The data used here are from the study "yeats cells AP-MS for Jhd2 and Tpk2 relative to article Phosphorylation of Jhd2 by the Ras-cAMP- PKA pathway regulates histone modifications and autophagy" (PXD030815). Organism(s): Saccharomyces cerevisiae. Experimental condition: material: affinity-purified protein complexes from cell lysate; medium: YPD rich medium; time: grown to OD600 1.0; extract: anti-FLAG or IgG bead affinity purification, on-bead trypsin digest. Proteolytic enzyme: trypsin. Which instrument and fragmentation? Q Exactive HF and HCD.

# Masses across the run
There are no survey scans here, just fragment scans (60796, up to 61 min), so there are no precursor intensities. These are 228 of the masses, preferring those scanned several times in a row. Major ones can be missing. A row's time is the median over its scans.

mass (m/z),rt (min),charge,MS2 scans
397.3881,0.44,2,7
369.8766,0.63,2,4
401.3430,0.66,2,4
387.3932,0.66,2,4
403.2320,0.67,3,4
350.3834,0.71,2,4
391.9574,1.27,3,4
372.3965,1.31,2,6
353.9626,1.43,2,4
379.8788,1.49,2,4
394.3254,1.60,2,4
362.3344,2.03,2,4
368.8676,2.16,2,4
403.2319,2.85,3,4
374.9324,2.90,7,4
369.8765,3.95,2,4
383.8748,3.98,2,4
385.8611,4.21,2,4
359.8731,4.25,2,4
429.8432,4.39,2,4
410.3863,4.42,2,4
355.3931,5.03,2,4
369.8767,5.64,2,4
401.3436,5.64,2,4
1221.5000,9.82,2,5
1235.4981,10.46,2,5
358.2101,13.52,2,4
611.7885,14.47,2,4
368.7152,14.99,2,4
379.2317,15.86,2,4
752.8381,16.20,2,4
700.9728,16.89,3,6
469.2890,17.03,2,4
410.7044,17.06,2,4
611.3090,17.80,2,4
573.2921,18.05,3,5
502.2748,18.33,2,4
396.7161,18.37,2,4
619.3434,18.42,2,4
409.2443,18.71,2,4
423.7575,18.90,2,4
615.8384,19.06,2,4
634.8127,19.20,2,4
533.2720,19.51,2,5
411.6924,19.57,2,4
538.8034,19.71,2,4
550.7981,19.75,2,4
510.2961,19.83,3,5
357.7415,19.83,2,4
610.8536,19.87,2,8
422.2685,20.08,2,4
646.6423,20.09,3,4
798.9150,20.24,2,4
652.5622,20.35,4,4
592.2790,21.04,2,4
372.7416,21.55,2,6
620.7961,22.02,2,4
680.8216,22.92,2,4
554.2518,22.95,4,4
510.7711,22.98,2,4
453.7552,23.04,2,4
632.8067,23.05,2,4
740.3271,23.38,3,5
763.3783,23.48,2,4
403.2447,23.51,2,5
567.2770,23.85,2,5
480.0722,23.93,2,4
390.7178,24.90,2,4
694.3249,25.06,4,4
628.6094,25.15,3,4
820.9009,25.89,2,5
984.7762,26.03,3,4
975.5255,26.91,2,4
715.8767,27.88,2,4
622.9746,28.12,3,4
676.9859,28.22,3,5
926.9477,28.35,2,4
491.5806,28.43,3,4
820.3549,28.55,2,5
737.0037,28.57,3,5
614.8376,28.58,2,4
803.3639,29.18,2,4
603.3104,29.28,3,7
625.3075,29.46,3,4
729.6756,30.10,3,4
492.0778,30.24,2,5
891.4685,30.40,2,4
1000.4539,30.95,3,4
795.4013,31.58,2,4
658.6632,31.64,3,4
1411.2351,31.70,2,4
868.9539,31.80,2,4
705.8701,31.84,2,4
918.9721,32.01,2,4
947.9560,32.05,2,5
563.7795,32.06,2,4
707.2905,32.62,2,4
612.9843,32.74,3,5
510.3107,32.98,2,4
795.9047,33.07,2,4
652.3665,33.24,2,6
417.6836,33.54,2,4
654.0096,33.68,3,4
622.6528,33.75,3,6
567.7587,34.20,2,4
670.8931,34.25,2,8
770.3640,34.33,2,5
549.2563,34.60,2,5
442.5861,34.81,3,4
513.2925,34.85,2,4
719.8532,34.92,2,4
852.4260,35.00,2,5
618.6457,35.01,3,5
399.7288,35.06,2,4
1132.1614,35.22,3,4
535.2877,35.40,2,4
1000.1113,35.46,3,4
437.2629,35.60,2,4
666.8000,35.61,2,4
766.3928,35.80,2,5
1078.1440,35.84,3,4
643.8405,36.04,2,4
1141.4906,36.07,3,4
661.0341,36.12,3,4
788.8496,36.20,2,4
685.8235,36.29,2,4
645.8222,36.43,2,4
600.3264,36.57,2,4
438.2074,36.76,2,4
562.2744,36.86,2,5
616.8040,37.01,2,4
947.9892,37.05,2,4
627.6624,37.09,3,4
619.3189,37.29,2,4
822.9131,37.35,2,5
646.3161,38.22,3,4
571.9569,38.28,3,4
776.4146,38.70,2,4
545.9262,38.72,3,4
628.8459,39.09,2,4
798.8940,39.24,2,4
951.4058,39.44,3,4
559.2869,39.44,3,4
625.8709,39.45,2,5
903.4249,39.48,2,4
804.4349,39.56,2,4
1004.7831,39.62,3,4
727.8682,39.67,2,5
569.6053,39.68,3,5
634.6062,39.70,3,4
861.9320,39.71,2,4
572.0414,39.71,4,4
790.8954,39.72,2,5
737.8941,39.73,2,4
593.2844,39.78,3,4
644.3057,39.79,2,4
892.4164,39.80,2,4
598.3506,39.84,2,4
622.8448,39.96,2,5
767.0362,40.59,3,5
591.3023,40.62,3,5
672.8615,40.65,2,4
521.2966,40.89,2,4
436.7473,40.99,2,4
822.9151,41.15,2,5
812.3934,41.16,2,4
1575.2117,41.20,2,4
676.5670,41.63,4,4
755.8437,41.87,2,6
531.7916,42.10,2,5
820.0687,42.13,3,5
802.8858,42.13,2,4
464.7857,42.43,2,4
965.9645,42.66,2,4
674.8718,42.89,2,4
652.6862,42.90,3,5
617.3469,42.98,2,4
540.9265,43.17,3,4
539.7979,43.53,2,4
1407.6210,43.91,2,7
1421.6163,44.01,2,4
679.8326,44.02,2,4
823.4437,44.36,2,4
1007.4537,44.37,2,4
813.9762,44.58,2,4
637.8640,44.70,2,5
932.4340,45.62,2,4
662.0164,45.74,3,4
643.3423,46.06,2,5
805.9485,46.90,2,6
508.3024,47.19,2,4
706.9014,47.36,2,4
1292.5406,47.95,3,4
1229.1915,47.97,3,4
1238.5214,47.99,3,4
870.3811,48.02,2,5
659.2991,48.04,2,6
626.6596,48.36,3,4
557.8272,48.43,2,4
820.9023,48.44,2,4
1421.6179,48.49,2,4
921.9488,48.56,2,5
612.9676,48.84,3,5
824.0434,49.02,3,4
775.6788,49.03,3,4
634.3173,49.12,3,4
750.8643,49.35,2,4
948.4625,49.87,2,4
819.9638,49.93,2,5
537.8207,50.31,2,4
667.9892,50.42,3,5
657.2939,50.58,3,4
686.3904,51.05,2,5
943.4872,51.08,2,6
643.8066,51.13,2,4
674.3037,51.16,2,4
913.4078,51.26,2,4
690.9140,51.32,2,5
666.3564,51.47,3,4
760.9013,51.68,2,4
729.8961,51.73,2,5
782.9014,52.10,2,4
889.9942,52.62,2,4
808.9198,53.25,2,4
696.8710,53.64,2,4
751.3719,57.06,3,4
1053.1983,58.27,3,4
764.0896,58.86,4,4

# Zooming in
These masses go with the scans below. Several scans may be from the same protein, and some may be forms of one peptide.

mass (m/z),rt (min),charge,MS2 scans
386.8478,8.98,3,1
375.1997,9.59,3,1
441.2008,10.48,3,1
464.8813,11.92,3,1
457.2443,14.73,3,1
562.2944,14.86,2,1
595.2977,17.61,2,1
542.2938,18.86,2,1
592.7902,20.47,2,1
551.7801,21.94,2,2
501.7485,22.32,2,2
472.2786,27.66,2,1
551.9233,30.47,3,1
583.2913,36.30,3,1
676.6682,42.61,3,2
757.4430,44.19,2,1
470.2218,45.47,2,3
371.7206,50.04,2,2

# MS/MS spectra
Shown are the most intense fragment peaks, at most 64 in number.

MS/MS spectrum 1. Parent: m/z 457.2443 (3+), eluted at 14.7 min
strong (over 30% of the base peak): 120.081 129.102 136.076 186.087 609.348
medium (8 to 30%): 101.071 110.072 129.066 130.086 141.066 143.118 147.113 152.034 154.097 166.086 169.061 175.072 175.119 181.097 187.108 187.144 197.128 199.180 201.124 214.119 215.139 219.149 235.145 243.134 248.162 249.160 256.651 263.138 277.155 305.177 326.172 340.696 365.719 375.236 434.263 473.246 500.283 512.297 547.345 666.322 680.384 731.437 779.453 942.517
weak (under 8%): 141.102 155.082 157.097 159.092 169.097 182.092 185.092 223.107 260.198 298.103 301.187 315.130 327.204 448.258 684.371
Assignments:
101.071: immonium Q
110.072: immonium H
136.076: immonium Y
169.061: b2-NH3
175.119: y1
186.087: b2
256.651: y4²⁺
298.103: b3-NH3
305.177: y5²⁺
315.130: b3
340.696: y6²⁺
375.236: y3
512.297: y4
609.348: y5
680.384: y6
779.453: y7
942.517: y8
Best hit: GQEIYVAPHLSR (99%)

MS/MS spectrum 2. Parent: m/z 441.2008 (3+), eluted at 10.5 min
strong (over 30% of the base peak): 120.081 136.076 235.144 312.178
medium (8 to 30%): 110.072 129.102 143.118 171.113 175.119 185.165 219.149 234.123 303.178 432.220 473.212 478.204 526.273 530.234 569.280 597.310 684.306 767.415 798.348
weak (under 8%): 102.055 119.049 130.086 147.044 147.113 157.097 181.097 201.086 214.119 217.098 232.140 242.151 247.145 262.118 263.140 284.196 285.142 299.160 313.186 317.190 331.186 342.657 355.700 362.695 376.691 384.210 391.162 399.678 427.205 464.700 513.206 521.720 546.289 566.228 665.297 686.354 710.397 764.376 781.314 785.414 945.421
Assignments:
102.055: immonium E
110.072: immonium H
120.081: immonium F
136.076: immonium Y
175.119: y1
201.086: internal EA
214.119: internal VN
232.140: y2
234.123: internal NF-CO
235.144: a2
262.118: internal NF
263.140: b2
285.142: y5²⁺
303.178: y3
342.657: y6²⁺
391.162: y7-NH3²⁺
399.678: y7²⁺
432.220: y4
464.700: y8-NH3²⁺
473.212: y8²⁺
521.720: y9-NH3²⁺
530.234: y9²⁺
569.280: y5
684.306: y6
798.348: y7
945.421: y8
Best hit: YVNFNDHEAGR (99%)

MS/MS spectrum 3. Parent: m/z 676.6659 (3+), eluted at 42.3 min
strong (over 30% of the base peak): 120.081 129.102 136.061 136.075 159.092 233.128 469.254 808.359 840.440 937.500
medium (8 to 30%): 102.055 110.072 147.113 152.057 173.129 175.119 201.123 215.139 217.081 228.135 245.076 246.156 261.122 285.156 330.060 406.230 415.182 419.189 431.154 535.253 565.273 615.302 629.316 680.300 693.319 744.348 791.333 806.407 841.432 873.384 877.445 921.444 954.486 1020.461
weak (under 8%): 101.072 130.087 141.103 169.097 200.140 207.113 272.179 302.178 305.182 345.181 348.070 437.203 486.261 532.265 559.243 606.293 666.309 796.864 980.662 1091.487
Assignments:
102.055: immonium E
120.081: immonium F
129.102: y1-H2O
130.087: y1-NH3
136.075: immonium Y
141.103: internal AP-CO
147.113: y1
169.097: internal AP
200.140: y2-H2O
201.123: y2-NH3
215.139: internal TI
217.081: a2
233.128: internal PY-CO
245.076: b2
261.122: internal PY
305.182: y3
345.181: a3
406.230: y4
419.189: internal PYGT
437.203: b7²⁺
469.254: y9²⁺
486.261: b4
615.302: b5
744.348: b6
840.440: y8
873.384: b7
937.500: y9
1020.461: b8
1091.487: b9
Best hit: DEKLEEEFAPYGTITSAK (99%)

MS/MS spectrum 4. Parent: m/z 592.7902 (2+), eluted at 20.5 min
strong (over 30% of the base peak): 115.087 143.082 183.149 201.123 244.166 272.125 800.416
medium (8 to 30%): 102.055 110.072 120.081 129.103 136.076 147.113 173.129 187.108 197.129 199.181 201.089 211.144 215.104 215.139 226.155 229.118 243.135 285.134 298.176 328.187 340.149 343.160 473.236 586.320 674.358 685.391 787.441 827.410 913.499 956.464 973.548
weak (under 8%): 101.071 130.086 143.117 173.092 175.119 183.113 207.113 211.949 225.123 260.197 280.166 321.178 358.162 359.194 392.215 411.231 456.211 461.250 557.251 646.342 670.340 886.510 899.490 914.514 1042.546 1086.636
Assignments:
102.055: immonium E
129.103: y1-H2O
130.086: y1-NH3
136.076: immonium Y
147.113: y1
201.123: a2
229.118: b2
260.197: y2
340.149: b3-H2O
358.162: b3
827.410: y7
956.464: y8
Best hit: DIESTYSEIK (90%)

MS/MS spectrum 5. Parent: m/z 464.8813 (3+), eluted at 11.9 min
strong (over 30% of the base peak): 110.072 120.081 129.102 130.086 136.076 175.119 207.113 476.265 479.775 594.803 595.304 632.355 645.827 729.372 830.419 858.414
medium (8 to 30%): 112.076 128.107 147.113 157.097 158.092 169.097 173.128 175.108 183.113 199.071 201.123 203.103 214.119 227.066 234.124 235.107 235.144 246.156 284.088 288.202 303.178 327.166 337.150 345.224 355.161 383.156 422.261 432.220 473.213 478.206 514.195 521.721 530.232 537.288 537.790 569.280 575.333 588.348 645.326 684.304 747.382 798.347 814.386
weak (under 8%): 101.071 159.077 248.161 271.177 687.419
Against scan 2, this peptide measures about 71.04 Da heavier. Shared peaks include scan 2's y1, y3, y4, y5, y6, y7, y8²⁺ and y9²⁺.
Assignments:
110.072: immonium H
120.081: immonium F
136.076: immonium Y
158.092: y1-NH3
175.119: y1
207.113: a2
235.107: b2
303.178: y3
432.220: y4
473.213: y8²⁺
521.721: y9-NH3²⁺
530.232: y9²⁺
569.280: y5
684.304: y6
798.347: y7
Best hit: AYVNFNDHEAGR (99%)

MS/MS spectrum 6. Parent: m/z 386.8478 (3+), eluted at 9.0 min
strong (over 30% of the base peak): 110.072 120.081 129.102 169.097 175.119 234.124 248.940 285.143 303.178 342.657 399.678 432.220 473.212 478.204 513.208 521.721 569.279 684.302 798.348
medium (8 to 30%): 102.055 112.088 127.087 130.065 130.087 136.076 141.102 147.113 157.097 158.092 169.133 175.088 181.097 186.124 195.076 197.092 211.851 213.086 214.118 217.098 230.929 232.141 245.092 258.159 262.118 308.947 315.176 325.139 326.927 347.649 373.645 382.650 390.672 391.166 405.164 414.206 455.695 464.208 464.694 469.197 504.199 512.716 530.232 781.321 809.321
Against scan 2, the neutral mass is about 163.06 Da lighter. Recurring here: that scan's y5, y5²⁺, y6, y6²⁺, y7, y7²⁺, y8²⁺ and y9²⁺.
Assignments:
102.055: immonium E
110.072: immonium H
112.088: immonium R-NH3
120.081: immonium F
158.092: y1-NH3
175.119: y1
186.124: a2
197.092: b2-NH3
214.118: b2
232.141: y2
234.124: internal NF-CO
262.118: internal NF
285.143: y5²⁺
303.178: y3
342.657: y6²⁺
390.672: y7-H2O²⁺
391.166: y7-NH3²⁺
399.678: y7²⁺
414.206: y4-H2O
432.220: y4
464.694: y8-NH3²⁺
473.212: y8²⁺
521.721: y9-NH3²⁺
530.232: y9²⁺
569.279: y5
684.302: y6
781.321: y7-NH3
798.348: y7
Best hit: VNFNDHEAGR (99%)

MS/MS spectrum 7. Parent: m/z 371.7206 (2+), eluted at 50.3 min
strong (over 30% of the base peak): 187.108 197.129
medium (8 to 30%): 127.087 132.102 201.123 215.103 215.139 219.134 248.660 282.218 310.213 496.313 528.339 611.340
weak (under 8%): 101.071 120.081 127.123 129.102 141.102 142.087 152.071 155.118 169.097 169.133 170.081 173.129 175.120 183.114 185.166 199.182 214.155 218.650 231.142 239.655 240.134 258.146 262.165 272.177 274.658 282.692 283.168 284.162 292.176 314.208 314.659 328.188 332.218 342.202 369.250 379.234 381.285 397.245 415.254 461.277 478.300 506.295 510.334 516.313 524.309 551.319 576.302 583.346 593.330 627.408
Assignments: no assignments
Best hit: no peptide assigned

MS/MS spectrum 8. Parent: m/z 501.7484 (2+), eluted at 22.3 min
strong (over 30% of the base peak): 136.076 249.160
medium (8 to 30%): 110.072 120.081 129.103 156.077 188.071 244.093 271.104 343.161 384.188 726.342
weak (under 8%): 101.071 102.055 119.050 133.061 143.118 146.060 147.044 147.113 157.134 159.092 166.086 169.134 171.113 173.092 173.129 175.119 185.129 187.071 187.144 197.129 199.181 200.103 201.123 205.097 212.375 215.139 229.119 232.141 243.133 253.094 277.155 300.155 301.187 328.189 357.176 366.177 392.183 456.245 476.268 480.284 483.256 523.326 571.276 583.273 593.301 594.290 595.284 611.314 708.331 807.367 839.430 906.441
Assignments:
101.071: immonium Q
110.072: immonium H
136.076: immonium Y
156.077: y1
201.123: internal LD-CO
229.119: internal LD
244.093: internal DQ
249.160: a2
253.094: y2-H2O
271.104: y2
277.155: b2
328.189: internal VLD
343.161: internal DQV
357.176: internal LDQ
366.177: y3-H2O
384.188: y3
392.183: b3
456.245: internal LDQV
483.256: y4
593.301: y5-H2O
594.290: y5-NH3
611.314: y5
708.331: y6-H2O
726.342: y6
839.430: y7
Best hit: YLDQVLDH (99%)

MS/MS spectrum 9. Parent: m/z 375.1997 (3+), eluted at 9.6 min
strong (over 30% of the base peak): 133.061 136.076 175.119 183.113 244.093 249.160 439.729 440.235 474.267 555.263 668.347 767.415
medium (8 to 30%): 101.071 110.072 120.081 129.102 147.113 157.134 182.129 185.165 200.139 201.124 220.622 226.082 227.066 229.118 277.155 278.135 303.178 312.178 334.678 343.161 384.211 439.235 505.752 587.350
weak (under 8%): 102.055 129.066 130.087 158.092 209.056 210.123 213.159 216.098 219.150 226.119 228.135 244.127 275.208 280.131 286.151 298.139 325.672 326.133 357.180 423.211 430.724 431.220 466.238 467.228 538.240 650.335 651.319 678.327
Assignments:
101.071: immonium Q
110.072: immonium H
158.092: y1-NH3
175.119: y1
185.165: internal VL-CO
200.139: internal QV-CO
201.124: a2
213.159: internal VL
216.098: internal DQ-CO
220.622: y3²⁺
228.135: internal QV
229.118: b2
244.093: internal DQ
278.135: y4²⁺
286.151: y2-NH3
303.178: y2
325.672: y5-H2O²⁺
334.678: y5²⁺
343.161: internal DQV
357.180: b3
384.211: y6²⁺
423.211: y3-NH3
439.235: y7-H2O²⁺
439.729: y7-NH3²⁺
440.235: y3
466.238: b8-H2O²⁺
505.752: y8²⁺
538.240: y4-NH3
555.263: y4
650.335: y5-H2O
651.319: y5-NH3
668.347: y5
767.415: y6
Best hit: LDQVLDHQR (99%)

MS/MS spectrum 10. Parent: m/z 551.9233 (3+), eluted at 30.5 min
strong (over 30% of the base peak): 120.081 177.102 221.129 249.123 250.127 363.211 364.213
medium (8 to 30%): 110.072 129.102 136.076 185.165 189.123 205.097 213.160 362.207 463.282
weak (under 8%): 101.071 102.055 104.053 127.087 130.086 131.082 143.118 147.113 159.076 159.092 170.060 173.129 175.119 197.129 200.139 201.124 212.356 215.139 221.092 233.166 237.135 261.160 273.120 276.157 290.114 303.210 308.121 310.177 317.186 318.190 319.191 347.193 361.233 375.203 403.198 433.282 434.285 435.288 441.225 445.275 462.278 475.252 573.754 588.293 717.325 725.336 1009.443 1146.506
Assignments:
102.055: immonium E
110.072: immonium H
120.081: immonium F
177.102: a2
205.097: b2
276.157: y2
347.193: y3
475.252: y5
573.754: y10²⁺
725.336: y13²⁺
1009.443: y9
1146.506: y10
Best hit: GFGFVHFEEEGAAKE (70%); else none of these (30%)

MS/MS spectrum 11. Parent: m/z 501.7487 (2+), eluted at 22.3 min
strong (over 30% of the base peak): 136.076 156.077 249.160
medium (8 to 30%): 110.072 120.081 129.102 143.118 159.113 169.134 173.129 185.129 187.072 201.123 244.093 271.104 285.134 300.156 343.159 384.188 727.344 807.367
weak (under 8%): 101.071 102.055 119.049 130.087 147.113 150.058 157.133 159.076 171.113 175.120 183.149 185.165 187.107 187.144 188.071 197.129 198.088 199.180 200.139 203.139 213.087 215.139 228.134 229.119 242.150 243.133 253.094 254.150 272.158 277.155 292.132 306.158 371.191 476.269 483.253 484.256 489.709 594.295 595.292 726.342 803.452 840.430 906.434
Same precursor as scan 8 and at about the same time. Recurring here: that scan's b2, y1, y2, y3, y4 and y6.
Assignments:
101.071: immonium Q
110.072: immonium H
136.076: immonium Y
156.077: y1
200.139: internal QV-CO
201.123: internal LD-CO
228.134: internal QV
229.119: internal LD
244.093: internal DQ
249.160: a2
253.094: y2-H2O
271.104: y2
277.155: b2
306.158: y5²⁺
343.159: internal DQV
384.188: y3
483.253: y4
726.342: y6
Best hit: YLDQVLDH (99%)

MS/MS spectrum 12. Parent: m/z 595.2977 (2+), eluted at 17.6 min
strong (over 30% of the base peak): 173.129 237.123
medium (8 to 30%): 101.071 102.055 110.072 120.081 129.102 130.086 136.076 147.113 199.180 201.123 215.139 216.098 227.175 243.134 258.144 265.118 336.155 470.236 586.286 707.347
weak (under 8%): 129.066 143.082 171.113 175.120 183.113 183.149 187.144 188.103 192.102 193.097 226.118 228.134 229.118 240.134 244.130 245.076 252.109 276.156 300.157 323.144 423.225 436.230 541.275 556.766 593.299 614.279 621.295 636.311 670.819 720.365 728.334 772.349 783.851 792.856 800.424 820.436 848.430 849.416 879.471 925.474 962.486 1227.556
Assignments:
102.055: immonium E
110.072: immonium H
136.076: immonium Y
201.123: y2-H2O
237.123: a2
265.118: b2
323.144: internal AHN
336.155: b3
436.230: internal IAHN
470.236: y4
541.275: y5
586.286: precursor-H2O²⁺
925.474: y9
Best hit: TYAAEIAHNIS (65%); else none of these (35%)

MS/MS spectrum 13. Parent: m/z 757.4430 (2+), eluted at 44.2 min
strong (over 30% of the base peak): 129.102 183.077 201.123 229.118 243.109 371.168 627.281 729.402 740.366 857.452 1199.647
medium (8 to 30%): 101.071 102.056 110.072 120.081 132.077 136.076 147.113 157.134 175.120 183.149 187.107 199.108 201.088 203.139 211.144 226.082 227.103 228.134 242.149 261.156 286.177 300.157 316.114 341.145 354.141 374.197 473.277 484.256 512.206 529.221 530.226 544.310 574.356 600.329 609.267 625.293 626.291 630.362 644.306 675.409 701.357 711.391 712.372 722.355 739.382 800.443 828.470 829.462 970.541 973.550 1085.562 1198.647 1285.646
Assignments:
101.071: immonium Q
136.076: immonium Y
203.139: y2
226.082: b2-NH3
243.109: b2
354.141: b3-NH3
371.168: b3
484.256: b4
675.409: y6
711.391: b7
Best hit: NQQIVAGKPLYVAI (55%); else none of these (45%)

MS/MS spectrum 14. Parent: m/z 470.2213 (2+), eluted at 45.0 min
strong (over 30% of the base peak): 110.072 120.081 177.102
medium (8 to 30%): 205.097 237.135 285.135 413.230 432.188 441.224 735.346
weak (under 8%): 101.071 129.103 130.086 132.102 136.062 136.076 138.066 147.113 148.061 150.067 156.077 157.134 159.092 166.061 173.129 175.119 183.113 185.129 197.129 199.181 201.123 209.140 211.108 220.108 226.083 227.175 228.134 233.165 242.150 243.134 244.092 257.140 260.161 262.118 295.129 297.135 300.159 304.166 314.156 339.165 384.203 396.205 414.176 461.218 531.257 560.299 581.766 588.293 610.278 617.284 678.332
Assignments:
110.072: immonium H
120.081: immonium F
148.061: y1
177.102: a2
205.097: b2
209.140: internal VH-CO
237.135: internal VH
257.140: internal HF-CO
262.118: b3
285.135: internal HF
295.129: y2
304.166: internal GFV
314.156: b6-H2O²⁺
384.203: internal FVH
414.176: y3-H2O
432.188: y3
441.224: internal GFVH
461.218: precursor-H2O²⁺
531.257: y4
735.346: y6
Best hit: GFGFVHFE (99%)

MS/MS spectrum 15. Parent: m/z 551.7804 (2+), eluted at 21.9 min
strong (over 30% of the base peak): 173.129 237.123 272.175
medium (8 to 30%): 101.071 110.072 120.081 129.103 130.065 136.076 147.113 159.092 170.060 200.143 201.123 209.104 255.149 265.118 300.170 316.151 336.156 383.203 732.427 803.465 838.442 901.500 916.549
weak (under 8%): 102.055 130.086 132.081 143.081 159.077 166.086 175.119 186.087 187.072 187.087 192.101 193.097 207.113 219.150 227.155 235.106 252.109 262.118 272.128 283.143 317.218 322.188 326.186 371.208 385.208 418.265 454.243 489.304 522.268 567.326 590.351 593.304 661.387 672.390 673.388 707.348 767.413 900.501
Assignments:
102.055: immonium E
110.072: immonium H
136.076: immonium Y
237.123: a2
265.118: b2
322.188: internal IAH
336.156: b3
383.203: y3
385.208: internal AAEI
454.243: y4
567.326: y5
767.413: y7
838.442: y8
Best hit: TYAAEIAHNI (75%); else none of these (25%)

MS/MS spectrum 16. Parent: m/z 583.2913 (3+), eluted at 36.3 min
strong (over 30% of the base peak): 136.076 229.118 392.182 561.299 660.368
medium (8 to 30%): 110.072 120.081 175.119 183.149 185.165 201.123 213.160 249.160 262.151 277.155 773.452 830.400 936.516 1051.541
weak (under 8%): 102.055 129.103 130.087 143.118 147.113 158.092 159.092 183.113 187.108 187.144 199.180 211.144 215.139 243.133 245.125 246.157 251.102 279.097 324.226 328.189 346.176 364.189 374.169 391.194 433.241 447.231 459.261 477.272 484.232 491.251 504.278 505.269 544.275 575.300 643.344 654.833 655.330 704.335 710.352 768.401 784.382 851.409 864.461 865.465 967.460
Assignments:
102.055: immonium E
110.072: immonium H
120.081: immonium F
129.103: y1-H2O
130.087: y1-NH3
136.076: immonium Y
147.113: y1
183.149: a2
211.144: b2
324.226: b3
447.231: y3
575.300: y4
655.330: b6
704.335: y5
784.382: b7
851.409: y6
Best hit: PLLESDELFEQHYK (95%)

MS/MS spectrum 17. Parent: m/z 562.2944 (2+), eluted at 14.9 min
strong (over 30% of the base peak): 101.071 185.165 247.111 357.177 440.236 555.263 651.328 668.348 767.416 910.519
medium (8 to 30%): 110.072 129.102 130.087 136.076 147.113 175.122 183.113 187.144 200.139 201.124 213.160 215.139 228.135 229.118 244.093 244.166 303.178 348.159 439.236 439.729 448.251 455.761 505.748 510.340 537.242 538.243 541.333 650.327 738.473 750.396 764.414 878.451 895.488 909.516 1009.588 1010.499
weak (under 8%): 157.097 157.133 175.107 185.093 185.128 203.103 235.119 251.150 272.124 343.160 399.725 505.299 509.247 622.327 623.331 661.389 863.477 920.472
The same neutral mass as scan 9, at another charge, but 5 min later. The peaks in common include scan 9's b2, b3, y1, y2, y3, y4, y5 and y6.
Assignments:
101.071: immonium Q
110.072: immonium H
175.122: y1
185.165: internal VL-CO
200.139: internal QV-CO
201.124: a2
213.160: internal VL
228.135: internal QV
229.118: b2
244.093: internal DQ
303.178: y2
343.160: internal DQV
357.177: b3
439.236: y7-H2O²⁺
439.729: y7-NH3²⁺
440.236: y3
555.263: y4
668.348: y5
750.396: y6-NH3
767.416: y6
878.451: y7-NH3
1010.499: y8
Best hit: LDQVLDHQR (99%)

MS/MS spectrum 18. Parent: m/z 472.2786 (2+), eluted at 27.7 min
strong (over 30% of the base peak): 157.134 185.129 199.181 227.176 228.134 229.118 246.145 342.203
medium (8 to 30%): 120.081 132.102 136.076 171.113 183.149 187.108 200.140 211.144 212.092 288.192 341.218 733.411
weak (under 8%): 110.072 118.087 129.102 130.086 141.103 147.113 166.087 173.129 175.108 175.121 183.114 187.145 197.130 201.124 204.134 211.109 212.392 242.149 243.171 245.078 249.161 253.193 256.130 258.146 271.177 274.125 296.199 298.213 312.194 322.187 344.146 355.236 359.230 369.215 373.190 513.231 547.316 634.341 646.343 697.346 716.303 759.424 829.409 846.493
Assignments:
129.102: y1-H2O
130.086: y1-NH3
147.113: y1
183.149: a2
211.144: b2
258.146: y2-H2O
547.316: y5
634.341: y6
733.411: y7
846.493: y8
Best hit: PIVSASLEK (80%); else none of these (20%)

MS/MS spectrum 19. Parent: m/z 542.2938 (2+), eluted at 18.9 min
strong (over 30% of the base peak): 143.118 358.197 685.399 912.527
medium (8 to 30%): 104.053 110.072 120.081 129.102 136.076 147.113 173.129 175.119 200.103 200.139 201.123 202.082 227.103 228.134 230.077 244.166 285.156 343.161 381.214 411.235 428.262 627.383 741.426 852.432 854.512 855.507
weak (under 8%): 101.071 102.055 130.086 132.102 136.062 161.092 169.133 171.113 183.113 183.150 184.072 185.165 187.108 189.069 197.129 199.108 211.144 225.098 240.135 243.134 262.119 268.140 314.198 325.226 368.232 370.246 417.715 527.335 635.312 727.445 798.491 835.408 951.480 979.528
Assignments:
102.055: immonium E
175.119: y1
202.082: a2
230.077: b2
314.198: y5²⁺
343.161: b3
627.383: y5
741.426: y6
854.512: y7
Best hit: NDINPLIER (90%)

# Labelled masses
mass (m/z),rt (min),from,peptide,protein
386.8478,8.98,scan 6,VNFNDHEAGR,PAB1
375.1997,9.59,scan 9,LDQVLDHQR,RPL17B
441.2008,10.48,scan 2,YVNFNDHEAGR,PAB1
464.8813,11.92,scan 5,AYVNFNDHEAGR,PAB1
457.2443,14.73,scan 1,GQEIYVAPHLSR,PAB1
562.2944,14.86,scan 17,LDQVLDHQR,RPL17B
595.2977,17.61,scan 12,TYAAEIAHNIS (uncertain),"RPL32, if the peptide is right"
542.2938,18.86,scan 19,NDINPLIER,TRS85
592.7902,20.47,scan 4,DIESTYSEIK,TRS85
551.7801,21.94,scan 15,TYAAEIAHNI (uncertain),"RPL32, if the peptide is right"
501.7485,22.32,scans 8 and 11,YLDQVLDH,RPL17B
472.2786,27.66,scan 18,PIVSASLEK (uncertain),"PAB1, if the peptide is right"
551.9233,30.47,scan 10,GFGFVHFEEEGAAKE (uncertain),"PAB1, if the peptide is right"
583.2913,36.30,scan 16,PLLESDELFEQHYK,PAB1
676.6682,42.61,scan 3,DEKLEEEFAPYGTITSAK,PAB1
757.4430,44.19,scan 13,NQQIVAGKPLYVAI (uncertain),"PAB1, if the peptide is right"
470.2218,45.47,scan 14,GFGFVHFE,PAB1
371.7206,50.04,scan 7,unlabelled,-

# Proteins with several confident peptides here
- Scans 1, 2, 3, 5, 6, 14 and 16: 7 peptides of Polyadenylate-binding protein, cytoplasmic and nuclear (PAB1, P04147). These scans cover residues 82-93, 167-174, 193-204, 335-352 and 544-557 of its 577 residues. Scans 10, 13 and 18 may belong here too.
- Scans 4 and 19: 2 peptides of Trafficking protein particle complex III-specific subunit 85 (TRS85, P46944). These scans cover residues 477-485 and 648-657 of its 698 residues.
- Scans 8, 9, 11 and 17: 2 peptides of Large ribosomal subunit protein uL22B (RPL17B, P46990). These scans cover residues 47-56 of its 184 residues.